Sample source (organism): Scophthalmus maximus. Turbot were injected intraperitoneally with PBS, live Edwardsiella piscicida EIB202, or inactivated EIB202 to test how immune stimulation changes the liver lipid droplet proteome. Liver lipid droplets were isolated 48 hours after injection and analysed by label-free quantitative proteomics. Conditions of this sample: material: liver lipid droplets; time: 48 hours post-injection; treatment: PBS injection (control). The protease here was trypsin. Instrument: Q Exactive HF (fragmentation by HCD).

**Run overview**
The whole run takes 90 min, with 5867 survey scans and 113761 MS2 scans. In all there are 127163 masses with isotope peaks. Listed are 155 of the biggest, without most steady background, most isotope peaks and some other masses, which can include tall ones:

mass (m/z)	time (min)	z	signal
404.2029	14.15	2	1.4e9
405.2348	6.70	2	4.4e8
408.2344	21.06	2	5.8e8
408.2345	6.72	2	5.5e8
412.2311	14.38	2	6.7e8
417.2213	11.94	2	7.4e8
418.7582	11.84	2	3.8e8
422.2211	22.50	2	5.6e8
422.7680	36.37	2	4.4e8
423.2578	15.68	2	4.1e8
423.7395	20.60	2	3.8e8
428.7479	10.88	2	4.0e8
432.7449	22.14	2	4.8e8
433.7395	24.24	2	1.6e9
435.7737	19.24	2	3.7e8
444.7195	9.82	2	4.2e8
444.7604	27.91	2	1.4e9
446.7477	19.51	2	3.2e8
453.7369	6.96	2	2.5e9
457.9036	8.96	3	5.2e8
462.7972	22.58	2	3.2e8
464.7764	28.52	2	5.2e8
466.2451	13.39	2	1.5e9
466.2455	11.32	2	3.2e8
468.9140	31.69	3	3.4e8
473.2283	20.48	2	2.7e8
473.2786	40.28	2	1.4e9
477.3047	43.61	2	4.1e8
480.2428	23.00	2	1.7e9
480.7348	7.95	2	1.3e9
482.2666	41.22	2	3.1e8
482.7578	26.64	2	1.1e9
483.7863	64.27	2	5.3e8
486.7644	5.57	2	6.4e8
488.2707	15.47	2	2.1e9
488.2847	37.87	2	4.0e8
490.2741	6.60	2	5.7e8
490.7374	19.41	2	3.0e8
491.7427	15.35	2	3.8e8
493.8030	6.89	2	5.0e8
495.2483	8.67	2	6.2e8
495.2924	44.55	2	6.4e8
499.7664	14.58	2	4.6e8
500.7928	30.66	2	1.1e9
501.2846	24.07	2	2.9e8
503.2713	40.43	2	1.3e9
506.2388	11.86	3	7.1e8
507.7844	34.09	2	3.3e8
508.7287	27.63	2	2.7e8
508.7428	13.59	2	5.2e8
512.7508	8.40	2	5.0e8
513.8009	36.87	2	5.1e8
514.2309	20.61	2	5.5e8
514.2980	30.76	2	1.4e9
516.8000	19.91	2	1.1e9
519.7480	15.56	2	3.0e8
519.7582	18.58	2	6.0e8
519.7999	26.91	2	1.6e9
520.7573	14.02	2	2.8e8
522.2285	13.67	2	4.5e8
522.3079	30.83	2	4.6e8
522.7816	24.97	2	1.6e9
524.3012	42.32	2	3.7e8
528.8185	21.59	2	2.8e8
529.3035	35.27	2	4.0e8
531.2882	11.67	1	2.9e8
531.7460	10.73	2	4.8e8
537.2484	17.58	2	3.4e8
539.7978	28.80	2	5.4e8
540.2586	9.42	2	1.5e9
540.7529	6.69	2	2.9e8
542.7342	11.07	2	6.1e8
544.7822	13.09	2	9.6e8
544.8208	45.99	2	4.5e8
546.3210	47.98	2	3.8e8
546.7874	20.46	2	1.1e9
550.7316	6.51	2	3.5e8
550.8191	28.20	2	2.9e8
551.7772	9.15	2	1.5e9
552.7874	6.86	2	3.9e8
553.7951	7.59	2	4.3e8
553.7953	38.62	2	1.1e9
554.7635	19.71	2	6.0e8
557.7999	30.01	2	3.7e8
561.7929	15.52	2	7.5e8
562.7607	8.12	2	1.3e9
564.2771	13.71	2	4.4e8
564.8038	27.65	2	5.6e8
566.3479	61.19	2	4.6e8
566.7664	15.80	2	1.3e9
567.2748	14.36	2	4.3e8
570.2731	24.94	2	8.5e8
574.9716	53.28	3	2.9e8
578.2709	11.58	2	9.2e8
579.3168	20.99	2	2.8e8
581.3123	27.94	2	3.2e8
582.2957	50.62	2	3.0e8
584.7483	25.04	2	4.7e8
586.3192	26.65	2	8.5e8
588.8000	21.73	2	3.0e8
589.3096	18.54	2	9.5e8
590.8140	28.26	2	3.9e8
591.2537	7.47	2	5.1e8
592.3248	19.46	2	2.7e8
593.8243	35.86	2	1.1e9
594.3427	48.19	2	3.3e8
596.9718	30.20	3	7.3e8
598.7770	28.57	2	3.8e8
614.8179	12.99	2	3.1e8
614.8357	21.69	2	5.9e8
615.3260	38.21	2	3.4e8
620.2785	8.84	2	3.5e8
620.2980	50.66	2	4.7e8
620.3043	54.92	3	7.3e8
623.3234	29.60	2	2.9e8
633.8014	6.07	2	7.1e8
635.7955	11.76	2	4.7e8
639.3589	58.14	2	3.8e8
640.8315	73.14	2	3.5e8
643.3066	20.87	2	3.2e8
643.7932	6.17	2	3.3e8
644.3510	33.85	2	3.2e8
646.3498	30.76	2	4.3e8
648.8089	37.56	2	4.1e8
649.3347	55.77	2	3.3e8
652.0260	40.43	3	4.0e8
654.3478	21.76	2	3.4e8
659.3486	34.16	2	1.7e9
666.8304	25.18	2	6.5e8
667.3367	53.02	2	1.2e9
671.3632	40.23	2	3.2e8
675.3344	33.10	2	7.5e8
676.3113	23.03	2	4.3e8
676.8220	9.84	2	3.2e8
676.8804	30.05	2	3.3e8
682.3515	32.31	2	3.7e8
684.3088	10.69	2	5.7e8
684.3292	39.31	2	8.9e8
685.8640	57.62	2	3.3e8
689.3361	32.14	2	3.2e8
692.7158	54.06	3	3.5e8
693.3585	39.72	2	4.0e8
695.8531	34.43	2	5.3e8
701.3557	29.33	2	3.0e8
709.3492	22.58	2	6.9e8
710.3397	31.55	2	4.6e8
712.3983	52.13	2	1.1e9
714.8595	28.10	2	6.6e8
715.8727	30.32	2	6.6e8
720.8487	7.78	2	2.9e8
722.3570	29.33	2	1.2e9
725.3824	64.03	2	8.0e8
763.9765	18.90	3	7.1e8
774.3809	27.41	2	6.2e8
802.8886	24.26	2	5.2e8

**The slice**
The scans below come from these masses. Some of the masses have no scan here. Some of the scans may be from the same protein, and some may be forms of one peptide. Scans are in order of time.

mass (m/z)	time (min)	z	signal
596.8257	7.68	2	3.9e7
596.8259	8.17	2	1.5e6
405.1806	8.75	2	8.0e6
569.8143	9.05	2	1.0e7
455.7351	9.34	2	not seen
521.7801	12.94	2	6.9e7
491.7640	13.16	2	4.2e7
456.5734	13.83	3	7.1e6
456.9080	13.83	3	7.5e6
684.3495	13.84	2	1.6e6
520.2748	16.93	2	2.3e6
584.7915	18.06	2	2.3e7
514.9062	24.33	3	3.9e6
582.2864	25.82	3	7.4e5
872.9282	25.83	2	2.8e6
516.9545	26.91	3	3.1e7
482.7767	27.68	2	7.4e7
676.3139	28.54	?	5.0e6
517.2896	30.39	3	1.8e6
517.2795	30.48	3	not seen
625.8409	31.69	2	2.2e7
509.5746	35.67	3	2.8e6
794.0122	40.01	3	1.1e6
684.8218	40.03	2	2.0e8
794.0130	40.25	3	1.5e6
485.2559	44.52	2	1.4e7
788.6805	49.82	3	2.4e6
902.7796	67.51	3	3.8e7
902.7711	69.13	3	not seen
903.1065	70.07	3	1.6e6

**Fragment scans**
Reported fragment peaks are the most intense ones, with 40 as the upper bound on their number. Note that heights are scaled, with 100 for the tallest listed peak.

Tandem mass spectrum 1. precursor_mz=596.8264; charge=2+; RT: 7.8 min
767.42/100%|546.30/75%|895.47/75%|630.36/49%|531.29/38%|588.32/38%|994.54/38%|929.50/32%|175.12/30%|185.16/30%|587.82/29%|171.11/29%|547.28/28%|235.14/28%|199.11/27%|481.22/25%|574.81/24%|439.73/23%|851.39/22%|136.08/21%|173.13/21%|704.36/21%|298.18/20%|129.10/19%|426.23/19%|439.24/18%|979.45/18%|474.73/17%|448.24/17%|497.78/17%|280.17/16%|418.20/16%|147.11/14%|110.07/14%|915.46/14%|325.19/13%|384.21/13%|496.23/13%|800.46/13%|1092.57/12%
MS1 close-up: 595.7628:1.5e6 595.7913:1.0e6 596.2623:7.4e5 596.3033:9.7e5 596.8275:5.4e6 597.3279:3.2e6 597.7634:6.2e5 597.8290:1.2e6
Sequence: TPVQHVINER (0.99)
Identified fragments: 175.12 (y1) | 418.20 (y3) | 531.29 (y4) | 630.36 (y5) | 767.42 (y6) | 384.21 (y6^2) | 895.47 (y7) | 448.24 (y7^2) | 994.54 (y8) | 497.78 (y8^2) | 546.30 (y9^2) | 199.11 (b2) | 298.18 (b3) | 426.23 (b4) | 439.24 (y7-18^2) | 439.73 (y7-17^2) | 280.17 (b3-18) | 171.11 (a2) | 587.82 (parent-18^2) | 588.32 (parent-17^2) | 325.19 (int PVQ) | 110.07 (immonium H)

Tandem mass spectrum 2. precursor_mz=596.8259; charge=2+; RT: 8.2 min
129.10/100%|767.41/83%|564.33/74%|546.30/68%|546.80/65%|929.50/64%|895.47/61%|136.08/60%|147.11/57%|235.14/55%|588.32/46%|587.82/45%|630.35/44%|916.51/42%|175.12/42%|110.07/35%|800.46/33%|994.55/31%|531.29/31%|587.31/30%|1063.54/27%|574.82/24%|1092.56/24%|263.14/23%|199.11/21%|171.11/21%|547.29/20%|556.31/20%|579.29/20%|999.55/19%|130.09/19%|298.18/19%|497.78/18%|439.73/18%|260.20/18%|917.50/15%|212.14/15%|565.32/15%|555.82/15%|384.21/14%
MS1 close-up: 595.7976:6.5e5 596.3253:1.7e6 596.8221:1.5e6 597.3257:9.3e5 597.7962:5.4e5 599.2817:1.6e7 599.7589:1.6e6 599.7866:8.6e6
The same precursor as scan 1 and at about the same time. Recurring here: that scan's y4, y5, y6, y6^2, y7, y8, y8^2 and y9^2.
Sequence: TPVQHVINER (0.99)
Identified fragments: 175.12 (y1) | 531.29 (y4) | 630.35 (y5) | 767.41 (y6) | 384.21 (y6^2) | 895.47 (y7) | 994.55 (y8) | 497.78 (y8^2) | 546.30 (y9^2) | 199.11 (b2) | 298.18 (b3) | 439.73 (y7-17^2) | 171.11 (a2) | 587.82 (parent-18^2) | 588.32 (parent-17^2) | 110.07 (immonium H)

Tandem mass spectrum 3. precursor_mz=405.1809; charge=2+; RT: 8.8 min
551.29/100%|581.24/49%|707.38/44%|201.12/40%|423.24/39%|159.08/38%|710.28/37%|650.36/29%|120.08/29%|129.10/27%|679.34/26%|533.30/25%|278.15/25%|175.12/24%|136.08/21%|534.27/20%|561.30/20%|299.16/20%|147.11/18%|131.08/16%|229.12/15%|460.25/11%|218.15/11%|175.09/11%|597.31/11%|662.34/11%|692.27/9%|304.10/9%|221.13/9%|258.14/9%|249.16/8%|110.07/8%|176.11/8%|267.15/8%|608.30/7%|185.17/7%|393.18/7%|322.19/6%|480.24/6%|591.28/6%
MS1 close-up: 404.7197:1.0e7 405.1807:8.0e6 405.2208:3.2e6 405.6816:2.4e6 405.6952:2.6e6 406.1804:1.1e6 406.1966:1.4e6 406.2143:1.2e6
Sequence: VEGMDMK (0.99)
Identified fragments: 147.11 (y1) | 278.15 (y2) | 393.18 (y3) | 581.24 (y5) | 710.28 (y6) | 229.12 (b2) | 129.10 (y1-18) | 692.27 (y6-18) | 201.12 (a2) | 258.14 (a3) | 304.10 (int GMD)

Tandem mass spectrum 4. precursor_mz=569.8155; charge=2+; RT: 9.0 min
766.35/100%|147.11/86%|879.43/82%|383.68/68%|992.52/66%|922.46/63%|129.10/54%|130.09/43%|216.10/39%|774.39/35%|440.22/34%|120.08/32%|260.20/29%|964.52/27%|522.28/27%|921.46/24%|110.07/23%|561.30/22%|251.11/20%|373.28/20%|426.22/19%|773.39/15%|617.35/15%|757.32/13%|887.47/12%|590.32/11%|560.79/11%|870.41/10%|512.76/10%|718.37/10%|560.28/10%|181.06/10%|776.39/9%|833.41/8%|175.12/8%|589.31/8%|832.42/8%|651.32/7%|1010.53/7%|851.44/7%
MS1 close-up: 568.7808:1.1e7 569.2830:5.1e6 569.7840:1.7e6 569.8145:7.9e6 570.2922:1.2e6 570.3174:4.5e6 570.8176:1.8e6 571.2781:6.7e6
Sequence: RLHDEDLLK (0.99)
Identified fragments: 147.11 (y1) | 260.20 (y2) | 373.28 (y3) | 617.35 (y5) | 522.28 (b4) | 651.32 (b5) | 766.35 (b6) | 383.68 (b6^2) | 879.43 (b7) | 440.22 (b7^2) | 992.52 (b8) | 129.10 (y1-18) | 130.09 (y1-17) | 851.44 (a7) | 964.52 (a8) | 561.30 (parent-17^2) | 110.07 (immonium H)

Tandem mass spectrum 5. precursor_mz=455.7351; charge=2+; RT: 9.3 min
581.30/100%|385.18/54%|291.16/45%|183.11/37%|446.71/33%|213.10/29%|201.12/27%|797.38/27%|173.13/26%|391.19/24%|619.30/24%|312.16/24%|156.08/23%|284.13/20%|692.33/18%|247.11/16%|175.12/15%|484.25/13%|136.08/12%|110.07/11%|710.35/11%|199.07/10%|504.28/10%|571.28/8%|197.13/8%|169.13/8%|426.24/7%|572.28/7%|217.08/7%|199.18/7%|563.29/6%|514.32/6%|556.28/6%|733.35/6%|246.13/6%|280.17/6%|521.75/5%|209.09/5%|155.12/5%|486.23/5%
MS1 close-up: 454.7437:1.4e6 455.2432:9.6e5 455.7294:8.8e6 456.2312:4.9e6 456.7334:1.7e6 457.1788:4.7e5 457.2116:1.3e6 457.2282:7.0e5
Sequence: LSEPVTAGH (0.99)
Identified fragments: 156.08 (y1) | 213.10 (y2) | 284.13 (y3) | 385.18 (y4) | 484.25 (y5) | 581.30 (y6) | 291.16 (y6^2) | 710.35 (y7) | 797.38 (y8) | 201.12 (b2) | 563.29 (y6-18) | 692.33 (y7-18) | 183.11 (b2-18) | 312.16 (b3-18) | 173.13 (a2) | 169.13 (int PV-28) | 197.13 (int PV) | 199.07 (int SE-18) | 217.08 (int SE) | 426.24 (int PVTAG) | 110.07 (immonium H)

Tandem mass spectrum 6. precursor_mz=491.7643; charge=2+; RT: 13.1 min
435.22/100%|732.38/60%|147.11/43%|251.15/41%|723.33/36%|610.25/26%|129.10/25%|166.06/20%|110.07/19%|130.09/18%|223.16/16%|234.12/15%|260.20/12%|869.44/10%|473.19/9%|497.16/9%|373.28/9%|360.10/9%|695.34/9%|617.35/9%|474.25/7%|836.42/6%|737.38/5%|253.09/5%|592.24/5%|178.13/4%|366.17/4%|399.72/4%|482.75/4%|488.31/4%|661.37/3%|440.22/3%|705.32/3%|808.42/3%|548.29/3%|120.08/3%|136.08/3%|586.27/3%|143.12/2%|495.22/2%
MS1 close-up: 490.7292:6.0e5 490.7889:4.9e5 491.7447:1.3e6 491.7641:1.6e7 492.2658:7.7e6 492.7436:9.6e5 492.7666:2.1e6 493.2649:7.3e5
Relative to scan 4, this peptide measures about 156.10 Da lighter. Shared peaks include that scan's y1, y2, y3 and y5. Moved by the same mass: scan 4's b4 to 366.17 (b3 here), b5 to 495.22 (b4 here), b6 to 610.25 (b5 here), b7 to 723.33 (b6 here), b8 to 836.42 (b7 here).
Sequence: LHDEDLLK (0.99)
Identified fragments: 147.11 (y1) | 260.20 (y2) | 373.28 (y3) | 488.31 (y4) | 617.35 (y5) | 732.38 (y6) | 869.44 (y7) | 435.22 (y7^2) | 251.15 (b2) | 366.17 (b3) | 495.22 (b4) | 610.25 (b5) | 723.33 (b6) | 836.42 (b7) | 129.10 (y1-18) | 130.09 (y1-17) | 592.24 (b5-18) | 705.32 (b6-18) | 223.16 (a2) | 695.34 (a6) | 808.42 (a7) | 253.09 (int HD) | 360.10 (int DED) | 473.19 (int DEDL) | 497.16 (int HDED) | 110.07 (immonium H)

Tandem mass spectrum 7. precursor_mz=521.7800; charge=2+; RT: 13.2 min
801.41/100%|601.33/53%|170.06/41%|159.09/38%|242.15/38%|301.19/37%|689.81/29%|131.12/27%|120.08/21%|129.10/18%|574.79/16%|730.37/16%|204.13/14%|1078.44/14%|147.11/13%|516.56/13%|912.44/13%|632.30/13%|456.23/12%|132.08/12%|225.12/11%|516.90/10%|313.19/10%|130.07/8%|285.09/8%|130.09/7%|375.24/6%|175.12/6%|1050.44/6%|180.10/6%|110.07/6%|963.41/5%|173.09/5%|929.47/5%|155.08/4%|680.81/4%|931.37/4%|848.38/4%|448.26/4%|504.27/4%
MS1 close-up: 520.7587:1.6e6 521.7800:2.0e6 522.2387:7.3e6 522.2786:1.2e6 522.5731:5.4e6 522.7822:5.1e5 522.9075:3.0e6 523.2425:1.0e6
Sequence: LQAEPESLR (0.99)
Identified fragments: 175.12 (y1) | 375.24 (y3) | 601.33 (y5) | 730.37 (y6) | 801.41 (y7) | 929.47 (y8) | 242.15 (b2) | 313.19 (b3) | 912.44 (y8-17) | 456.23 (y8-18^2) | 225.12 (b2-17)

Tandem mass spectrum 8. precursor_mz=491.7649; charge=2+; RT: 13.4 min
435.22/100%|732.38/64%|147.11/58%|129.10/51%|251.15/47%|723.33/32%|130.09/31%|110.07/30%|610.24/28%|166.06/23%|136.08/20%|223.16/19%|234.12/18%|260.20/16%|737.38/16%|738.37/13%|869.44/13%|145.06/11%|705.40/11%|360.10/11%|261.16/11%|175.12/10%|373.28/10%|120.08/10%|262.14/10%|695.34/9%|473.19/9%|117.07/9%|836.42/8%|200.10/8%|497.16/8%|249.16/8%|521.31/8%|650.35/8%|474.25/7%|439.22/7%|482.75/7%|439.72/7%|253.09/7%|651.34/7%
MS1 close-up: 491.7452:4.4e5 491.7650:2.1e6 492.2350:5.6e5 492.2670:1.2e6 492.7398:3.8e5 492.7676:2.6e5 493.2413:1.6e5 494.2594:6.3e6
The same precursor as scan 6 and at about the same time. Recurring here: scan 6's b6, b7, y1, y2, y3, y6, y7 and y7^2.
Sequence: LHDEDLLK (0.99)
Identified fragments: 147.11 (y1) | 260.20 (y2) | 373.28 (y3) | 732.38 (y6) | 869.44 (y7) | 435.22 (y7^2) | 251.15 (b2) | 610.24 (b5) | 723.33 (b6) | 836.42 (b7) | 129.10 (y1-18) | 130.09 (y1-17) | 223.16 (a2) | 695.34 (a6) | 253.09 (int HD) | 360.10 (int DED) | 473.19 (int DEDL) | 497.16 (int HDED) | 110.07 (immonium H)

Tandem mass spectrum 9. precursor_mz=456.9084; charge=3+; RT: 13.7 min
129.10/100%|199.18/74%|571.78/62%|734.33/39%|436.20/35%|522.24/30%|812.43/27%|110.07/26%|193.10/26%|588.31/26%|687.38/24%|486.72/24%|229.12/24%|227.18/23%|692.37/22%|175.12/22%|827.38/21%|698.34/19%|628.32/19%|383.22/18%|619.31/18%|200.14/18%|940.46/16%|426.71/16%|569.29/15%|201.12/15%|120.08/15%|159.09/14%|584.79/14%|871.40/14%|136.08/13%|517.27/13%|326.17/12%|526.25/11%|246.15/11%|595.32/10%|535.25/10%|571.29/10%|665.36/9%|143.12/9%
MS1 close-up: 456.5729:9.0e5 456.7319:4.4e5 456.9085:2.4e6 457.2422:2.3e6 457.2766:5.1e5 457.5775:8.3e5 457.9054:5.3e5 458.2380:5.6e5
Sequence: AKVELEEWHAR as its M+1 isotope (0.99)
Identified fragments: 175.12 (y1) | 246.15 (y2) | 383.22 (y3) | 569.29 (y4) | 698.34 (y5) | 827.38 (y6) | 940.46 (y7) | 535.25 (y8^2) | 584.79 (y9^2) | 200.14 (b2) | 526.25 (y8-18^2) | 110.07 (immonium H) | 159.09 (immonium W)

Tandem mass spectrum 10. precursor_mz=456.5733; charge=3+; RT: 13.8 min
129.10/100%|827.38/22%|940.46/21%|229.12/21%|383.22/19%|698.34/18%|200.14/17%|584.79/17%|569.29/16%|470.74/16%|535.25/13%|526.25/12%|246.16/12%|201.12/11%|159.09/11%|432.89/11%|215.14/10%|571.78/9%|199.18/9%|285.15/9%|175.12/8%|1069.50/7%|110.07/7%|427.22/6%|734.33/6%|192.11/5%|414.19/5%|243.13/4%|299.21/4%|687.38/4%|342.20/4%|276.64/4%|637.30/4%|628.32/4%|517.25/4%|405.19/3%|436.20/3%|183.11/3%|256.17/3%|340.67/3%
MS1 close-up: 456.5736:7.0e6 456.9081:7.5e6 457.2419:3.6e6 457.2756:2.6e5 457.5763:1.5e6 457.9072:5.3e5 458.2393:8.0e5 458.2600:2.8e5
Sequence: AKVELEEWHAR (0.99)
Identified fragments: 175.12 (y1) | 246.16 (y2) | 383.22 (y3) | 192.11 (y3^2) | 569.29 (y4) | 285.15 (y4^2) | 698.34 (y5) | 827.38 (y6) | 414.19 (y6^2) | 940.46 (y7) | 470.74 (y7^2) | 1069.50 (y8) | 535.25 (y8^2) | 584.79 (y9^2) | 432.89 (y10^3) | 200.14 (b2) | 299.21 (b3) | 276.64 (y4-17^2) | 340.67 (y5-18^2) | 405.19 (y6-18^2) | 526.25 (y8-18^2) | 183.11 (b2-17) | 201.12 (int VE-28) | 215.14 (int EL-28) | 229.12 (int VE) | 243.13 (int EL) | 342.20 (int VEL) | 110.07 (immonium H) | 159.09 (immonium W)

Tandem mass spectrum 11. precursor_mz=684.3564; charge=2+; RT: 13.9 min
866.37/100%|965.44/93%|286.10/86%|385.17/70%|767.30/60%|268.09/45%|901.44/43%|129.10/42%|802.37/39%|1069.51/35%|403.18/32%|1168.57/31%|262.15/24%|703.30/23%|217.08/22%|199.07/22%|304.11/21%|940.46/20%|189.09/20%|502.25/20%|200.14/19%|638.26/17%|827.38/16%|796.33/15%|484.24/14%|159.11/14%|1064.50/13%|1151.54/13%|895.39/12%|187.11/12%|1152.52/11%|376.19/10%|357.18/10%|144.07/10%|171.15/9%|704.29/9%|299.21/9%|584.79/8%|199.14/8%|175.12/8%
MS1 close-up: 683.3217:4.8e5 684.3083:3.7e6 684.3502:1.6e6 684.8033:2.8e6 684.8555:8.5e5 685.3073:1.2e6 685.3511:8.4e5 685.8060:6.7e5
The same neutral mass as scan 10, at another charge and at about the same time. The peaks in common include that scan's b2, b3, y1, y6, y7, y8 and y9^2.
Sequence: AKVELEEWHAR (0.98)
Identified fragments: 175.12 (y1) | 827.38 (y6) | 940.46 (y7) | 1069.51 (y8) | 1168.57 (y9) | 584.79 (y9^2) | 200.14 (b2) | 299.21 (b3)
Likely also present: DTSVVVEM(+15.99)DNSR, charge 2, m/z 684.31; its peaks: 217.08 (b2) | 262.15 (y2) | 304.11 (b3) | 376.19 (y3) | 403.18 (b4) | 502.25 (b5) | 638.26 (y5) | 767.30 (y6) | 866.37 (y7) | 965.44 (y8) | 1064.50 (y9) | 1151.54 (y10)

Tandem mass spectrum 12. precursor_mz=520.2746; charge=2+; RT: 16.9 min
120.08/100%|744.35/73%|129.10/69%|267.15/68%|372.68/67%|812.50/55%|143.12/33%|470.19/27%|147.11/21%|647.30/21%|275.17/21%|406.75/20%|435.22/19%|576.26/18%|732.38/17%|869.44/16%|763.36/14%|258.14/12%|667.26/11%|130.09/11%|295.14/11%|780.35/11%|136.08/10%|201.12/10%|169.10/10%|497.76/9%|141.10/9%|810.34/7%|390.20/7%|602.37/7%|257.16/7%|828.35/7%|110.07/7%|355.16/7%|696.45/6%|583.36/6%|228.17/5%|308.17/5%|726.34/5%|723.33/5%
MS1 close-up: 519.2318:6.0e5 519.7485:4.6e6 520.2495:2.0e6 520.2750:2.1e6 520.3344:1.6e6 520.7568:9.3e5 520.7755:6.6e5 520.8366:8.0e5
Relative to scan 8, this peptide measures about 57.02 Da heavier. The peaks in common include scan 8's y1, y6, y7 and y7^2. Shifted by that mass: scan 8's b2 to 308.17, b5 to 667.26, b6 to 780.35.
Sequence: (+57.02)-LHDEDLLK (0.85)
Identified fragments: 147.11 (y1) | 732.38 (y6) | 869.44 (y7) | 435.22 (y7^2) | 308.17 (b2) | 667.26 (b5) | 780.35 (b6) | 129.10 (y1-18) | 130.09 (y1-17) | 143.12 (a1) | 110.07 (immonium H)

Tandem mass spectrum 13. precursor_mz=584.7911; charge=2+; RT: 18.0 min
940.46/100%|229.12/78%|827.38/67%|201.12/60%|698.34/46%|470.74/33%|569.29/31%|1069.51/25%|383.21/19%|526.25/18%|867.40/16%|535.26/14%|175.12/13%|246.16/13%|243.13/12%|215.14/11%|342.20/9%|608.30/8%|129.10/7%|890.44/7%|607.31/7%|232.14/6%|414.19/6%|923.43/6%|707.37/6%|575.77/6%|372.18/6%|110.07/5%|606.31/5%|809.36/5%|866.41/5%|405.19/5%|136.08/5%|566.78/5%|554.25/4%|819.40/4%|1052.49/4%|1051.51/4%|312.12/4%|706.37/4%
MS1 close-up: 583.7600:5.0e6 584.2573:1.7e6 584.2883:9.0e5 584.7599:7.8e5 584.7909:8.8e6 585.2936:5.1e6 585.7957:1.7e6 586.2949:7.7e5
Relative to scan 10, the neutral mass is about 199.13 Da lighter. The peaks in common include that scan's y4, y5, y6, y6^2, y7, y7^2, y8 and y8^2.
Sequence: VELEEWHAR (0.99)
Identified fragments: 175.12 (y1) | 246.16 (y2) | 383.21 (y3) | 569.29 (y4) | 698.34 (y5) | 827.38 (y6) | 414.19 (y6^2) | 940.46 (y7) | 470.74 (y7^2) | 1069.51 (y8) | 535.26 (y8^2) | 229.12 (b2) | 342.20 (b3) | 923.43 (b7) | 405.19 (y6-18^2) | 526.25 (y8-18^2) | 201.12 (a2) | 215.14 (int EL-28) | 243.13 (int EL) | 372.18 (int ELE) | 110.07 (immonium H)

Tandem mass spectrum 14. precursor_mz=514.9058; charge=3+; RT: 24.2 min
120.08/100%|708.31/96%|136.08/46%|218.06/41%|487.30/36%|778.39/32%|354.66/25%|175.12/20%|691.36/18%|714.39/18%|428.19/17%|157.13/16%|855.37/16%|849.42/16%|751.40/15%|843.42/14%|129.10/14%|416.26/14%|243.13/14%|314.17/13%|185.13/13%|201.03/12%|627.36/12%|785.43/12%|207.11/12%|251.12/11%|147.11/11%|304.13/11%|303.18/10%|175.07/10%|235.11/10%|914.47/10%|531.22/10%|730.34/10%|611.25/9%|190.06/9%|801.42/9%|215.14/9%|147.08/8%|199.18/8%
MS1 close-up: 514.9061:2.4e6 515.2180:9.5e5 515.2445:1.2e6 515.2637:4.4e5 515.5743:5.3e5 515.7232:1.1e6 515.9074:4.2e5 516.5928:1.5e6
Sequence: GC(+57.02)IEAYASGM(+15.99)ALQR (0.99)
Identified fragments: 175.12 (y1) | 303.18 (y2) | 416.26 (y3) | 487.30 (y4) | 691.36 (y6) | 778.39 (y7) | 849.42 (y8) | 218.06 (b2) | 531.22 (b5) | 627.36 (y6-64) | 714.39 (y7-64) | 785.43 (y8-64) | 190.06 (a2) | 314.17 (int IEA) | 136.08 (immonium Y)

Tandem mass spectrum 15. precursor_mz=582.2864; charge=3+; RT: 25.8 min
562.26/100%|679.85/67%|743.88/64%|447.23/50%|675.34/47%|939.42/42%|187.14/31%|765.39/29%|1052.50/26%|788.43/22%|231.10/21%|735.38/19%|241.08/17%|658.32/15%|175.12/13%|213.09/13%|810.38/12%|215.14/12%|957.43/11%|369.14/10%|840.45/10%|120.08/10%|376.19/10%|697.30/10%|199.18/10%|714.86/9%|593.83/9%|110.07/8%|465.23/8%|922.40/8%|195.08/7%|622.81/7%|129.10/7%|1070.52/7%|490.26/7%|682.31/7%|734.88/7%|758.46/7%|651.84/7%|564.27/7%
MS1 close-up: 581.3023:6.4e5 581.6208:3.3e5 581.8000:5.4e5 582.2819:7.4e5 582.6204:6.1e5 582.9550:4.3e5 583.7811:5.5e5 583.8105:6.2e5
Sequence: EEQGDRLELLDANSR (0.99)
Identified fragments: 175.12 (y1) | 376.19 (y3) | 447.23 (y4) | 562.26 (y5) | 675.34 (y6) | 788.43 (y7) | 593.83 (y10^2) | 679.85 (y12^2) | 743.88 (y13^2) | 957.43 (b8) | 1070.52 (b9) | 734.88 (y13-18^2) | 735.38 (y13-17^2) | 241.08 (b2-18) | 369.14 (b3-18) | 697.30 (b6-18) | 810.38 (b7-18) | 939.42 (b8-18) | 1052.50 (b9-18) | 231.10 (a2)

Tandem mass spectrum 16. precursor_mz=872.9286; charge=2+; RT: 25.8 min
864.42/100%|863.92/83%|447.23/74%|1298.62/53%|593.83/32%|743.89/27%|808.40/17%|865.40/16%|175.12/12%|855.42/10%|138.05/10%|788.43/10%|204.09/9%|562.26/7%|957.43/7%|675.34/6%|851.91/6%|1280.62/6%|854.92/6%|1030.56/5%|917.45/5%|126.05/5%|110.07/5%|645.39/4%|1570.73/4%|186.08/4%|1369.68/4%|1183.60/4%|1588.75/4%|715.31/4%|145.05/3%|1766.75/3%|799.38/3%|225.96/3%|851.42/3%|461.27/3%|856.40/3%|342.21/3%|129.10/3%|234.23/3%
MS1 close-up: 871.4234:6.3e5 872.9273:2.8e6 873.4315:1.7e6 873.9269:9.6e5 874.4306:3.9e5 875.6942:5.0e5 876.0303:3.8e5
Same neutral mass as scan 15, at another charge and at about the same time. Shared peaks include that scan's b8, y1, y4, y5, y6, y7, y10^2 and y13^2.
Sequence: EEQGDRLELLDANSR (0.99)
Identified fragments: 175.12 (y1) | 447.23 (y4) | 562.26 (y5) | 675.34 (y6) | 788.43 (y7) | 1030.56 (y9) | 593.83 (y10^2) | 743.89 (y13^2) | 808.40 (y14^2) | 715.31 (b6) | 957.43 (b8) | 1183.60 (b10) | 1298.62 (b11) | 1570.73 (b14) | 1280.62 (b11-18) | 863.92 (parent-18^2) | 864.42 (parent-17^2)

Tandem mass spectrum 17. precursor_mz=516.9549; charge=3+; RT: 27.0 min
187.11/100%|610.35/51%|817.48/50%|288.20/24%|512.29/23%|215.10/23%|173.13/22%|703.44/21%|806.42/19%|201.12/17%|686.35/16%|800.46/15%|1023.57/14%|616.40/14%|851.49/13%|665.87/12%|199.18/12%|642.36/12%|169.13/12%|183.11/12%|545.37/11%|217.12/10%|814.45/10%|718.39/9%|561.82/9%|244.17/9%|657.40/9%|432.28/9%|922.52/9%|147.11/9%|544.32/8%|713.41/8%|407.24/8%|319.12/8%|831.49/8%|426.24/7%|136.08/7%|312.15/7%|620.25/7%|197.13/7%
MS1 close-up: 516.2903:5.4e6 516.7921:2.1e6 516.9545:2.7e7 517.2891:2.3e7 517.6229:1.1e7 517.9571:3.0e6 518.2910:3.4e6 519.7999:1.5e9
Against scan 5, this peptide measures about 638.39 Da heavier. Recurring here: scan 5's b2. Moved by the same mass, divided by the ion's charge: that scan's y2 to 851.49 (y8 here), y3 to 922.52 (y9 here), y4 to 1023.57 (y10 here), y6^2 to 610.35 (y12^2 here).
Sequence: LSEPVTAGHLINAAR (0.99)
Identified fragments: 544.32 (y5) | 657.40 (y6) | 851.49 (y8) | 426.24 (y8^2) | 922.52 (y9) | 1023.57 (y10) | 512.29 (y10^2) | 561.82 (y11^2) | 610.35 (y12^2) | 407.24 (y12^3) | 718.39 (y14^2) | 201.12 (b2) | 665.87 (y13-18^2) | 183.11 (b2-18) | 312.15 (b3-18) | 173.13 (a2)
Likely also present: DVNSAIATIK, charge 2, m/z 516.29; its peaks: 147.11 (y1) | 215.10 (b2) | 432.28 (y4) | 545.37 (y5) | 616.40 (y6) | 703.44 (y7) | 817.48 (y8)

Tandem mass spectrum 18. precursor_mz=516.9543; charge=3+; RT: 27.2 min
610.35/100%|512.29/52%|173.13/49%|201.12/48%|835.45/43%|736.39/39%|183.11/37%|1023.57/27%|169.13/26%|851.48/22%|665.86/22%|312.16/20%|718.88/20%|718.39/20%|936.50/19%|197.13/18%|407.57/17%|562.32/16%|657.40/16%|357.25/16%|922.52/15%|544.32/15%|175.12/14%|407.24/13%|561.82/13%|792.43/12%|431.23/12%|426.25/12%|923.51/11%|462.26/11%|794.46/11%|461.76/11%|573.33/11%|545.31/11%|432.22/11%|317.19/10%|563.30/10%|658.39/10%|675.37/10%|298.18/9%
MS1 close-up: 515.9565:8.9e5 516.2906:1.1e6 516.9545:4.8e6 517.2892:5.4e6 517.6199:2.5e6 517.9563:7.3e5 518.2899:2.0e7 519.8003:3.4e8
Same precursor as scan 17 and at about the same time. The peaks in common include scan 17's y8^2, y9, y10, y10^2, y11^2, y12^2, y12^3 and y14^2.
Sequence: LSEPVTAGHLINAAR (0.99)
Identified fragments: 175.12 (y1) | 317.19 (y3) | 431.23 (y4) | 544.32 (y5) | 657.40 (y6) | 794.46 (y7) | 851.48 (y8) | 426.25 (y8^2) | 922.52 (y9) | 461.76 (y9^2) | 1023.57 (y10) | 512.29 (y10^2) | 561.82 (y11^2) | 610.35 (y12^2) | 407.24 (y12^3) | 718.39 (y14^2) | 201.12 (b2) | 665.86 (y13-18^2) | 183.11 (b2-18) | 312.16 (b3-18) | 173.13 (a2) | 169.13 (int PV-28) | 197.13 (int PV) | 298.18 (int PVT) | 563.30 (int PVTAGH) | 407.57 (y12^3 13C) | 718.88 (y14^2 13C)

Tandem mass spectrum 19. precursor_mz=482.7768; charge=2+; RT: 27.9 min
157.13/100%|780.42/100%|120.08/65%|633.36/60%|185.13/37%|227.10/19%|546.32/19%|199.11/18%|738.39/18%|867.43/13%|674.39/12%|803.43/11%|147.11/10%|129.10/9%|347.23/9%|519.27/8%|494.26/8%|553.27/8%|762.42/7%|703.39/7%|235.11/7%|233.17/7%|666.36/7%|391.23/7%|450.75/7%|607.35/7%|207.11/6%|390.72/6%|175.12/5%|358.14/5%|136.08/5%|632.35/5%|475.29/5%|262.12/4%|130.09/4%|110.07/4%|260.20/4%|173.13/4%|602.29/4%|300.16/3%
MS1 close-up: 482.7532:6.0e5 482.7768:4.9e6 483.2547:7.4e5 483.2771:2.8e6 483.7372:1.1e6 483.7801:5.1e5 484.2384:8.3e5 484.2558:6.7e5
Sequence: ALFSAQSIK (0.99)
Identified fragments: 147.11 (y1) | 260.20 (y2) | 347.23 (y3) | 475.29 (y4) | 546.32 (y5) | 633.36 (y6) | 780.42 (y7) | 390.72 (y7^2) | 185.13 (b2) | 129.10 (y1-18) | 130.09 (y1-17) | 762.42 (y7-18) | 157.13 (a2) | 207.11 (int FS-28) | 235.11 (int FS) | 120.08 (immonium F)

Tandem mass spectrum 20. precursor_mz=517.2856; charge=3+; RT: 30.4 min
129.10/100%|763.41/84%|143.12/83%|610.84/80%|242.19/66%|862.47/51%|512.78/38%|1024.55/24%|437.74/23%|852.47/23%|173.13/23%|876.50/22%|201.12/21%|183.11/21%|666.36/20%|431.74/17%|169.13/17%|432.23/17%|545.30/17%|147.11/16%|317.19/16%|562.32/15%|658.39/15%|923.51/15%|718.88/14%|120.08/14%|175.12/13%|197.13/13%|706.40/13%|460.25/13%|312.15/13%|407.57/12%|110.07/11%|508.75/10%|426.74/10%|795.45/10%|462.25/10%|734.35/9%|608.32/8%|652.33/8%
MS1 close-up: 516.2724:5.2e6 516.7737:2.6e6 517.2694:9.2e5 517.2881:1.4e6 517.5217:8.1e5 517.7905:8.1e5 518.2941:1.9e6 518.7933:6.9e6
Against scan 17, the neutral mass is about 0.99 Da heavier. Recurring here: that scan's b2. Shifted by that mass, divided by the ion's charge: scan 17's y5 to 545.30, y6 to 658.39, y8 to 852.47, y8^2 to 426.74, y9 to 923.51.
Sequence: LSEPVTAGHLIN(+0.98)AAR (0.98)
Identified fragments: 175.12 (y1) | 317.19 (y3) | 545.30 (y5) | 658.39 (y6) | 795.45 (y7) | 852.47 (y8) | 426.74 (y8^2) | 923.51 (y9) | 462.25 (y9^2) | 1024.55 (y10) | 512.78 (y10^2) | 562.32 (y11^2) | 610.84 (y12^2) | 407.57 (y12^3) | 718.88 (y14^2) | 201.12 (b2) | 666.36 (y13-18^2) | 183.11 (b2-18) | 312.15 (b3-18) | 608.32 (b12-18^2) | 173.13 (a2) | 169.13 (int PV-28) | 197.13 (int PV) | 110.07 (immonium H)

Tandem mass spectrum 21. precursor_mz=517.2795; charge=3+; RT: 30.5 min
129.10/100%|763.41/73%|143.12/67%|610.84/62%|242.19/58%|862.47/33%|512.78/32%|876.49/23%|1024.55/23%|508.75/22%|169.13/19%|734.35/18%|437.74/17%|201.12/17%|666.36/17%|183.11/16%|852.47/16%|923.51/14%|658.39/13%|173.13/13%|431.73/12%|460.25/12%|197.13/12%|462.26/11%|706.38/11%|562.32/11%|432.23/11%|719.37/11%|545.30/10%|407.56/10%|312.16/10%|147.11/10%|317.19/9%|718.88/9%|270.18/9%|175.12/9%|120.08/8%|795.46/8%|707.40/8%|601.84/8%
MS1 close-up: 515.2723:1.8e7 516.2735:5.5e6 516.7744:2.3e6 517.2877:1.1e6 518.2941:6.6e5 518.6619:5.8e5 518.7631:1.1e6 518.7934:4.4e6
Same precursor as scan 20 and at about the same time. The peaks in common include that scan's y9, y9^2, y10, y10^2, y11^2, y12^2, y12^3 and y14^2.
Sequence: LSEPVTAGHLIN(+0.98)AAR (0.90)
Identified fragments: 175.12 (y1) | 317.19 (y3) | 545.30 (y5) | 658.39 (y6) | 795.46 (y7) | 852.47 (y8) | 923.51 (y9) | 462.26 (y9^2) | 1024.55 (y10) | 512.78 (y10^2) | 562.32 (y11^2) | 610.84 (y12^2) | 407.56 (y12^3) | 718.88 (y14^2) | 201.12 (b2) | 601.84 (y12-18^2) | 666.36 (y13-18^2) | 183.11 (b2-18) | 312.16 (b3-18) | 173.13 (a2)

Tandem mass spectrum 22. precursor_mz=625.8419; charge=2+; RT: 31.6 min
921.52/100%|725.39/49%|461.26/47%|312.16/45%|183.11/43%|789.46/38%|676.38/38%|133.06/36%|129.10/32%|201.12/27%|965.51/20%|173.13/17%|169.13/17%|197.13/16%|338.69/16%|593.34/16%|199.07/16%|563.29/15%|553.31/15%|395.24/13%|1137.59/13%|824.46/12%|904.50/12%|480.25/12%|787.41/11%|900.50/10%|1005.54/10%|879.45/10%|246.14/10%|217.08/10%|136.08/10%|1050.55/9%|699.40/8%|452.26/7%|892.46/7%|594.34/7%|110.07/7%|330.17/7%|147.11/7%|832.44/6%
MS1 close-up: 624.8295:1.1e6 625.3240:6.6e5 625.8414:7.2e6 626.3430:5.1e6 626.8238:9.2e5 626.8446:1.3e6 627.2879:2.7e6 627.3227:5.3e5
Against scan 18, this peptide measures about 298.17 Da lighter. Recurring here: scan 18's b2. Moved by the same mass, divided by the ion's charge: that scan's y4 to 133.06 (y1 here), y5 to 246.14 (y2 here), y8 to 553.31 (y5 here), y10 to 725.39 (y7 here), y12^2 to 461.26 (y9^2 here).
Sequence: LSEPVTAGHLIN (0.99)
Identified fragments: 133.06 (y1) | 246.14 (y2) | 553.31 (y5) | 725.39 (y7) | 824.46 (y8) | 921.52 (y9) | 461.26 (y9^2) | 1050.55 (y10) | 1137.59 (y11) | 201.12 (b2) | 330.17 (b3) | 892.46 (b9) | 1005.54 (b10) | 904.50 (y9-17) | 452.26 (y9-18^2) | 183.11 (b2-18) | 312.16 (b3-18) | 173.13 (a2) | 169.13 (int PV-28) | 197.13 (int PV) | 199.07 (int SE-18) | 217.08 (int SE) | 563.29 (int PVTAGH) | 110.07 (immonium H)

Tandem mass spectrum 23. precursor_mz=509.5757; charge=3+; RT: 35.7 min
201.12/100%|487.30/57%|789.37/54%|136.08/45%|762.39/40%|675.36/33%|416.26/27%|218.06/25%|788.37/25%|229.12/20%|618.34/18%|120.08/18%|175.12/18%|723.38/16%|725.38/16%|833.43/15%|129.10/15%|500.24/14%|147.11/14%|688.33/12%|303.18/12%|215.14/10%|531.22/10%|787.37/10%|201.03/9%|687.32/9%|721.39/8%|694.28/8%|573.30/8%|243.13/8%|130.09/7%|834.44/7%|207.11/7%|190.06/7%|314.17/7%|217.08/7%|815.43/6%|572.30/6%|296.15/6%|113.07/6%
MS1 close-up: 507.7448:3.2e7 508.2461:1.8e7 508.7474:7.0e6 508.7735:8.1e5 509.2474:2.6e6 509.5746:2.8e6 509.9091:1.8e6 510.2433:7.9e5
Compared with scan 14, the neutral mass is about 15.99 Da lighter. Shared peaks include that scan's b2, b5, y1, y2, y3 and y4. Moved by the same mass: scan 14's y6 to 675.36, y7 to 762.39, y8 to 833.43.
Sequence: GC(+57.02)IEAYASGMALQR (0.99)
Identified fragments: 175.12 (y1) | 303.18 (y2) | 416.26 (y3) | 487.30 (y4) | 618.34 (y5) | 675.36 (y6) | 762.39 (y7) | 833.43 (y8) | 218.06 (b2) | 531.22 (b5) | 190.06 (a2) | 215.14 (int IE-28) | 243.13 (int IE) | 314.17 (int IEA) | 136.08 (immonium Y)

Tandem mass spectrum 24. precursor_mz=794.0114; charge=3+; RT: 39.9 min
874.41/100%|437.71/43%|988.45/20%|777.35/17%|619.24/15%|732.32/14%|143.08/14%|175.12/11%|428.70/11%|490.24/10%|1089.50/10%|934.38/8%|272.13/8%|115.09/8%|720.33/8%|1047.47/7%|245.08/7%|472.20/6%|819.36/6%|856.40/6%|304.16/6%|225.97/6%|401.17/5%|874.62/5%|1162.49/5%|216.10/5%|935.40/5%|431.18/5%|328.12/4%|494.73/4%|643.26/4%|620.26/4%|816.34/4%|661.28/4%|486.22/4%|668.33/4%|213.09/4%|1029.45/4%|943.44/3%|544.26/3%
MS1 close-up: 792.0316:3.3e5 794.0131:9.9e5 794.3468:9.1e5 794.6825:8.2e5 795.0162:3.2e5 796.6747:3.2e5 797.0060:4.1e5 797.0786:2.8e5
Sequence: AAEEAM(+15.99)ISDLDETNPGTEWER (0.99)
Identified fragments: 175.12 (y1) | 304.16 (y2) | 490.24 (y3) | 720.33 (y5) | 777.35 (y6) | 874.41 (y7) | 437.71 (y7^2) | 988.45 (y8) | 494.73 (y8^2) | 1089.50 (y9) | 143.08 (b2) | 272.13 (b3) | 401.17 (b4) | 472.20 (b5) | 619.24 (b6) | 732.32 (b7) | 819.36 (b8) | 934.38 (b9) | 1047.47 (b10) | 1162.49 (b11) | 856.40 (y7-18) | 428.70 (y7-18^2) | 486.22 (y8-17^2) | 816.34 (y14-17^2) | 668.33 (b7-64) | 1029.45 (b10-18) | 115.09 (a2) | 216.10 (int TN) | 245.08 (int DE) | 431.18 (int SDLD)

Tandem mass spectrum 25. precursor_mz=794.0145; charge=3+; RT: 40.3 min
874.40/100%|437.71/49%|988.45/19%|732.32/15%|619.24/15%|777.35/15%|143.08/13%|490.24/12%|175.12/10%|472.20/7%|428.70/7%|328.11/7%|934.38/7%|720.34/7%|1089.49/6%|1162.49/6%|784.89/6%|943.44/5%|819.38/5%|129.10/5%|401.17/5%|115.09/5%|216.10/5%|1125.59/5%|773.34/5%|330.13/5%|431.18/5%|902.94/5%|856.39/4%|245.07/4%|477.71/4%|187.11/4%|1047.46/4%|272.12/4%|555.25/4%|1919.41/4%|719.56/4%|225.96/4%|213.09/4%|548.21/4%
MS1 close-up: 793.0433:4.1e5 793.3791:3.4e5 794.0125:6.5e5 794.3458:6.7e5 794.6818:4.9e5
The same precursor as scan 24 and at about the same time. Recurring here: that scan's y1, y3, y5, y6, y7, y7^2, y8 and y9.
Sequence: AAEEAM(+15.99)ISDLDETNPGTEWER (0.99)
Identified fragments: 175.12 (y1) | 490.24 (y3) | 720.34 (y5) | 777.35 (y6) | 874.40 (y7) | 437.71 (y7^2) | 988.45 (y8) | 1089.49 (y9) | 143.08 (b2) | 272.12 (b3) | 401.17 (b4) | 472.20 (b5) | 619.24 (b6) | 732.32 (b7) | 934.38 (b9) | 1047.46 (b10) | 1162.49 (b11) | 856.39 (y7-18) | 428.70 (y7-18^2) | 115.09 (a2) | 216.10 (int TN) | 330.13 (int AEE) | 431.18 (int SDLD)

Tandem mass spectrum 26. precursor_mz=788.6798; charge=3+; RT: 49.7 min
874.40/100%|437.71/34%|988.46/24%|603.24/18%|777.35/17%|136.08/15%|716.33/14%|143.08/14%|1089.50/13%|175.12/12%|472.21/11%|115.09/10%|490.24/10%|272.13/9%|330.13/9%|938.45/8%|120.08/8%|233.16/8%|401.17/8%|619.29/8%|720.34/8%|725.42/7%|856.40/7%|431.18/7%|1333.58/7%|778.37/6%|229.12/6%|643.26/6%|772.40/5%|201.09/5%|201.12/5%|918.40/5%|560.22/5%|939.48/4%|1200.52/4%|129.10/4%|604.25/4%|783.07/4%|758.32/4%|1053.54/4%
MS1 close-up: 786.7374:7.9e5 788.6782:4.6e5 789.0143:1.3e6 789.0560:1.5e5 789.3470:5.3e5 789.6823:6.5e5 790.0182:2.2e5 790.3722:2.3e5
Compared with scan 24, this peptide measures about 15.99 Da lighter. Shared peaks include that scan's y1, y3, y5, y6, y7, y7^2, y8 and y9. Moved by the same mass: that scan's b6 to 603.24, b7 to 716.33, b9 to 918.40.
Sequence: AAEEAMISDLDETNPGTEWER (0.99)
Identified fragments: 175.12 (y1) | 490.24 (y3) | 619.29 (y4) | 720.34 (y5) | 777.35 (y6) | 874.40 (y7) | 437.71 (y7^2) | 988.46 (y8) | 1089.50 (y9) | 1333.58 (y11) | 143.08 (b2) | 272.13 (b3) | 401.17 (b4) | 472.21 (b5) | 603.24 (b6) | 716.33 (b7) | 918.40 (b9) | 856.40 (y7-18) | 1200.52 (y10-18) | 115.09 (a2) | 201.09 (int AE) | 201.12 (int IS) | 229.12 (int DL) | 330.13 (int AEE) | 431.18 (int SDLD)

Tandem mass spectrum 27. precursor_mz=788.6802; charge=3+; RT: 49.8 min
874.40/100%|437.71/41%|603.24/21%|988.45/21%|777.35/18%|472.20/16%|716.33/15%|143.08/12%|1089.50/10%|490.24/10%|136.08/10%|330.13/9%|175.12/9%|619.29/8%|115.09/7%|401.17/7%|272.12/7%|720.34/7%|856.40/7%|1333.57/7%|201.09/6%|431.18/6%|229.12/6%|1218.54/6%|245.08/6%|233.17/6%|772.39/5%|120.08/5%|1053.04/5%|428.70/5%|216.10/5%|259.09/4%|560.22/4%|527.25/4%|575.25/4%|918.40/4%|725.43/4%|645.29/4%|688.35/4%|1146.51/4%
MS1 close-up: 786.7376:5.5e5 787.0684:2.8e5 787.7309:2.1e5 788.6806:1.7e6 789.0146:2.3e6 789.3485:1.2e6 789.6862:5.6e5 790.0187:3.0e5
Same precursor as scan 26 and at about the same time. The peaks in common include that scan's y4, y5, y6, y7, y7^2, y8, y9 and y11.
Sequence: AAEEAMISDLDETNPGTEWER (0.99)
Identified fragments: 175.12 (y1) | 490.24 (y3) | 619.29 (y4) | 720.34 (y5) | 777.35 (y6) | 874.40 (y7) | 437.71 (y7^2) | 988.45 (y8) | 1089.50 (y9) | 1218.54 (y10) | 1333.57 (y11) | 143.08 (b2) | 272.12 (b3) | 401.17 (b4) | 472.20 (b5) | 603.24 (b6) | 716.33 (b7) | 918.40 (b9) | 1146.51 (b11) | 856.40 (y7-18) | 428.70 (y7-18^2) | 115.09 (a2) | 575.25 (a6) | 201.09 (int AE) | 216.10 (int TN) | 229.12 (int DL) | 245.08 (int DE) | 259.09 (int EE) | 330.13 (int AEE) | 431.18 (int SDLD)

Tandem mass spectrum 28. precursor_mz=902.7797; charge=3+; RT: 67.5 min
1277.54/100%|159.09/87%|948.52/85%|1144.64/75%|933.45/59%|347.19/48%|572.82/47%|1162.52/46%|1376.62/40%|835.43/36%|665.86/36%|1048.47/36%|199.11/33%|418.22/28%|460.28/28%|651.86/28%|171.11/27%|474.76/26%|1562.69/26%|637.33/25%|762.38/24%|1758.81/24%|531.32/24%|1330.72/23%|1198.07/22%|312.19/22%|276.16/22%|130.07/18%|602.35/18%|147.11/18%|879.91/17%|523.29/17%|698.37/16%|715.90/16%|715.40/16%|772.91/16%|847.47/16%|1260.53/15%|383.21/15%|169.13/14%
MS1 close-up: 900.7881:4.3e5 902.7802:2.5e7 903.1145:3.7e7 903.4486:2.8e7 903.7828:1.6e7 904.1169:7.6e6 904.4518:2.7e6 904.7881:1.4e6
Sequence: TPISDALHLPVWVDNDGNC(+57.02)AALAEK (0.99)
Identified fragments: 147.11 (y1) | 276.16 (y2) | 347.19 (y3) | 460.28 (y4) | 531.32 (y5) | 602.35 (y6) | 762.38 (y7) | 933.45 (y9) | 1048.47 (y10) | 1162.52 (y11) | 1277.54 (y12) | 1376.62 (y13) | 1562.69 (y14) | 1758.81 (y16) | 879.91 (y16^2) | 1198.07 (y22^2) | 199.11 (b2) | 312.19 (b3) | 698.37 (b7) | 835.43 (b8) | 418.22 (b8^2) | 948.52 (b9) | 474.76 (b9^2) | 523.29 (b10^2) | 1144.64 (b11) | 572.82 (b11^2) | 1330.72 (b12) | 665.86 (b12^2) | 715.40 (b13^2) | 772.91 (b14^2) | 1260.53 (y12-17) | 171.11 (a2) | 383.21 (int PVW) | 159.09 (immonium W) | 715.90 (b13^2 13C)

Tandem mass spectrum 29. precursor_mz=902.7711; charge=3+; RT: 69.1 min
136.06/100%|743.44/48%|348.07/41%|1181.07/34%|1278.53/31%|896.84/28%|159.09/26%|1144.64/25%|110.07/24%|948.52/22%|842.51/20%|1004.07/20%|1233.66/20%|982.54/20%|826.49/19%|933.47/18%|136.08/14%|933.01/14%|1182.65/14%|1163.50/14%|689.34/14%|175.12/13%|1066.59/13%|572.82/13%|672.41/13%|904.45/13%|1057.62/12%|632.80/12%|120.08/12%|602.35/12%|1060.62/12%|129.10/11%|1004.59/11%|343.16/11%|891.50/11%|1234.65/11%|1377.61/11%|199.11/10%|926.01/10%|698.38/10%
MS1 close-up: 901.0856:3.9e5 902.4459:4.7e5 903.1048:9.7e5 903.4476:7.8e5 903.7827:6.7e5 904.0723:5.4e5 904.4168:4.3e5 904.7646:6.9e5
Same precursor as scan 28, but 2 min later. Shared peaks include scan 28's b2, b7, b9, b11, b11^2 and y6.
Sequence: TPISDALHLPVWVDNDGNC(+57.02)AALAEK (0.60)
Identified fragments: 602.35 (y6) | 199.11 (b2) | 698.38 (b7) | 948.52 (b9) | 1144.64 (b11) | 572.82 (b11^2) | 129.10 (y1-18) | 110.07 (immonium H) | 159.09 (immonium W)

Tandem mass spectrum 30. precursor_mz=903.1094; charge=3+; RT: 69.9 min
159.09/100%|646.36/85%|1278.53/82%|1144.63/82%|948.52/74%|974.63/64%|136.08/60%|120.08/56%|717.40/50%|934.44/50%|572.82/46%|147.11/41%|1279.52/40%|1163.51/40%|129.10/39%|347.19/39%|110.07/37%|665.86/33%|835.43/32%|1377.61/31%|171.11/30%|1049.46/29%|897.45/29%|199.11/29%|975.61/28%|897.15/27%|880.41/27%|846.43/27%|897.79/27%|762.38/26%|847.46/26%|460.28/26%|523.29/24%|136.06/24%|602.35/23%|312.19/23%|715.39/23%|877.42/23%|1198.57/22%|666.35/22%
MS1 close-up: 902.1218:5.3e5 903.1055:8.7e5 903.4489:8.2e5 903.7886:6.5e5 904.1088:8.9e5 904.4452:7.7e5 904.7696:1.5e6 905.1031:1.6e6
Relative to scan 28, the neutral mass is about 0.99 Da heavier. The peaks in common include that scan's b11^2, b12^2, b13^2, y1, y3, y4, y6 and y7. Shifted by that mass: scan 28's y9 to 934.44, y10 to 1049.46, y11 to 1163.51, y12 to 1278.53, y13 to 1377.61.
Sequence: TPISDALHLPVWVDNDGN(+0.98)C(+57.02)AALAEK (0.99)
Identified fragments: 147.11 (y1) | 347.19 (y3) | 460.28 (y4) | 602.35 (y6) | 762.38 (y7) | 877.42 (y8) | 934.44 (y9) | 1049.46 (y10) | 1163.51 (y11) | 1278.53 (y12) | 1377.61 (y13) | 880.41 (y16^2) | 1198.57 (y22^2) | 199.11 (b2) | 312.19 (b3) | 835.43 (b8) | 948.52 (b9) | 523.29 (b10^2) | 1144.63 (b11) | 572.82 (b11^2) | 665.86 (b12^2) | 715.39 (b13^2) | 129.10 (y1-18) | 171.11 (a2) | 897.45 (parent-17^3) | 110.07 (immonium H) | 159.09 (immonium W)

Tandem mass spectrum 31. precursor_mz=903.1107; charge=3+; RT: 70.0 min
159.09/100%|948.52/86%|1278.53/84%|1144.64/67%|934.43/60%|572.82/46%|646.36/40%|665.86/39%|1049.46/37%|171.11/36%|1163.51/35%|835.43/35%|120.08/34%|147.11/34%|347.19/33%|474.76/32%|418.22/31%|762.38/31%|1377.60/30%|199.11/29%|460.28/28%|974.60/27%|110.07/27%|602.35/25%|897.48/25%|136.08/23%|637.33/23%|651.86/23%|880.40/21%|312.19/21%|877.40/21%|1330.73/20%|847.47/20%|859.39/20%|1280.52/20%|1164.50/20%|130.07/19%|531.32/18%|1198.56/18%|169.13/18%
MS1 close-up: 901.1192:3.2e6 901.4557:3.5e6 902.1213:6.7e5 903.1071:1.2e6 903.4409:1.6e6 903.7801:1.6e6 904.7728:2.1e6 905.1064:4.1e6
Same precursor as scan 30 and at about the same time. Shared peaks include scan 30's y8, y9, y10, y11, y12, y13, y16^2 and y22^2.
Sequence: TPISDALHLPVWVDNDGN(+0.98)C(+57.02)AALAEK (0.98)
Identified fragments: 147.11 (y1) | 347.19 (y3) | 460.28 (y4) | 531.32 (y5) | 602.35 (y6) | 762.38 (y7) | 877.40 (y8) | 934.43 (y9) | 1049.46 (y10) | 1163.51 (y11) | 1278.53 (y12) | 1377.60 (y13) | 880.40 (y16^2) | 1198.56 (y22^2) | 199.11 (b2) | 312.19 (b3) | 835.43 (b8) | 418.22 (b8^2) | 948.52 (b9) | 474.76 (b9^2) | 1144.64 (b11) | 572.82 (b11^2) | 1330.73 (b12) | 665.86 (b12^2) | 859.39 (y8-18) | 171.11 (a2) | 110.07 (immonium H) | 159.09 (immonium W)

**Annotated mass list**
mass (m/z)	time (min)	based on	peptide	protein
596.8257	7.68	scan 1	TPVQHVINER	Bifunctional UDP-N-acetylglucosamine 2-epimerase/N-acetylmannosamine kinase (A0A2U9BPI2)
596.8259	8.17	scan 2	TPVQHVINER	Bifunctional UDP-N-acetylglucosamine 2-epimerase/N-acetylmannosamine kinase (A0A2U9BPI2)
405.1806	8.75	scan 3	VEGMDMK	Bifunctional UDP-N-acetylglucosamine 2-epimerase/N-acetylmannosamine kinase (A0A2U9BPI2)
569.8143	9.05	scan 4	RLHDEDLLK	Bifunctional UDP-N-acetylglucosamine 2-epimerase/N-acetylmannosamine kinase (A0A2U9BPI2)
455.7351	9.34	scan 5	LSEPVTAGH	Bifunctional UDP-N-acetylglucosamine 2-epimerase/N-acetylmannosamine kinase (A0A2U9BPI2)
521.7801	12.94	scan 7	LQAEPESLR	Bifunctional UDP-N-acetylglucosamine 2-epimerase/N-acetylmannosamine kinase (A0A2U9BPI2)
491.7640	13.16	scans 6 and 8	LHDEDLLK	Bifunctional UDP-N-acetylglucosamine 2-epimerase/N-acetylmannosamine kinase (A0A2U9BPI2)
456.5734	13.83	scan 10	AKVELEEWHAR	Bifunctional UDP-N-acetylglucosamine 2-epimerase/N-acetylmannosamine kinase (A0A2U9BPI2)
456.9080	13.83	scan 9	AKVELEEWHAR as its M+1 isotope	Bifunctional UDP-N-acetylglucosamine 2-epimerase/N-acetylmannosamine kinase (A0A2U9BPI2)
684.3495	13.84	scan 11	AKVELEEWHAR	Bifunctional UDP-N-acetylglucosamine 2-epimerase/N-acetylmannosamine kinase (A0A2U9BPI2)
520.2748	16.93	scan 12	(+57.02)-LHDEDLLK	Bifunctional UDP-N-acetylglucosamine 2-epimerase/N-acetylmannosamine kinase (A0A2U9BPI2)
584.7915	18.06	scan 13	VELEEWHAR	Bifunctional UDP-N-acetylglucosamine 2-epimerase/N-acetylmannosamine kinase (A0A2U9BPI2)
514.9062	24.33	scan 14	GC(+57.02)IEAYASGM(+15.99)ALQR	Bifunctional UDP-N-acetylglucosamine 2-epimerase/N-acetylmannosamine kinase (A0A2U9BPI2)
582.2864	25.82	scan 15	EEQGDRLELLDANSR	Bifunctional UDP-N-acetylglucosamine 2-epimerase/N-acetylmannosamine kinase (A0A2U9BPI2)
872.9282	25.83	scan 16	EEQGDRLELLDANSR	Bifunctional UDP-N-acetylglucosamine 2-epimerase/N-acetylmannosamine kinase (A0A2U9BPI2)
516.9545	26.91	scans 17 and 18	LSEPVTAGHLINAAR	Bifunctional UDP-N-acetylglucosamine 2-epimerase/N-acetylmannosamine kinase (A0A2U9BPI2)
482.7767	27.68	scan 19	ALFSAQSIK	Bifunctional UDP-N-acetylglucosamine 2-epimerase/N-acetylmannosamine kinase (A0A2U9BPI2)
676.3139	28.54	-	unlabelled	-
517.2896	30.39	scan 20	LSEPVTAGHLIN(+0.98)AAR	Bifunctional UDP-N-acetylglucosamine 2-epimerase/N-acetylmannosamine kinase (A0A2U9BPI2)
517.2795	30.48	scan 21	LSEPVTAGHLIN(+0.98)AAR	Bifunctional UDP-N-acetylglucosamine 2-epimerase/N-acetylmannosamine kinase (A0A2U9BPI2)
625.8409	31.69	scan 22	LSEPVTAGHLIN	Bifunctional UDP-N-acetylglucosamine 2-epimerase/N-acetylmannosamine kinase (A0A2U9BPI2)
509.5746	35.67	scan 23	GC(+57.02)IEAYASGMALQR	Bifunctional UDP-N-acetylglucosamine 2-epimerase/N-acetylmannosamine kinase (A0A2U9BPI2)
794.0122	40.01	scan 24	AAEEAM(+15.99)ISDLDETNPGTEWER	Bifunctional UDP-N-acetylglucosamine 2-epimerase/N-acetylmannosamine kinase (A0A2U9BPI2)
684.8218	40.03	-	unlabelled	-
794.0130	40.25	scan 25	AAEEAM(+15.99)ISDLDETNPGTEWER	Bifunctional UDP-N-acetylglucosamine 2-epimerase/N-acetylmannosamine kinase (A0A2U9BPI2)
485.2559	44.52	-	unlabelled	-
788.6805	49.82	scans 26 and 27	AAEEAMISDLDETNPGTEWER	Bifunctional UDP-N-acetylglucosamine 2-epimerase/N-acetylmannosamine kinase (A0A2U9BPI2)
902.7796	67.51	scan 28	TPISDALHLPVWVDNDGNC(+57.02)AALAEK	Bifunctional UDP-N-acetylglucosamine 2-epimerase/N-acetylmannosamine kinase (A0A2U9BPI2)
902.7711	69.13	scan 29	TPISDALHLPVWVDNDGNC(+57.02)AALAEK (uncertain)	Bifunctional UDP-N-acetylglucosamine 2-epimerase/N-acetylmannosamine kinase (A0A2U9BPI2), if the peptide is right
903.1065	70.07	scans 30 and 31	TPISDALHLPVWVDNDGN(+0.98)C(+57.02)AALAEK	Bifunctional UDP-N-acetylglucosamine 2-epimerase/N-acetylmannosamine kinase (A0A2U9BPI2)

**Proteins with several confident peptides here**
- Scans 1, 2, 3, 4, 5, 6, 7, 8, 9, 10, 11, 12, 13, 14, 15, 16, 17, 18, 19, 20, 21, 22, 23, 24, 25, 26, 27, 28, 30 and 31: 15 peptides of Bifunctional UDP-N-acetylglucosamine 2-epimerase/N-acetylmannosamine kinase (SMAX5B_007359, A0A2U9BPI2). These scans cover residues 551-575, 634-647, 651-681, 726-744, 872-880, 884-898, 908-918 and 962-982 of its 1017 residues. Scan 29 may belong here too.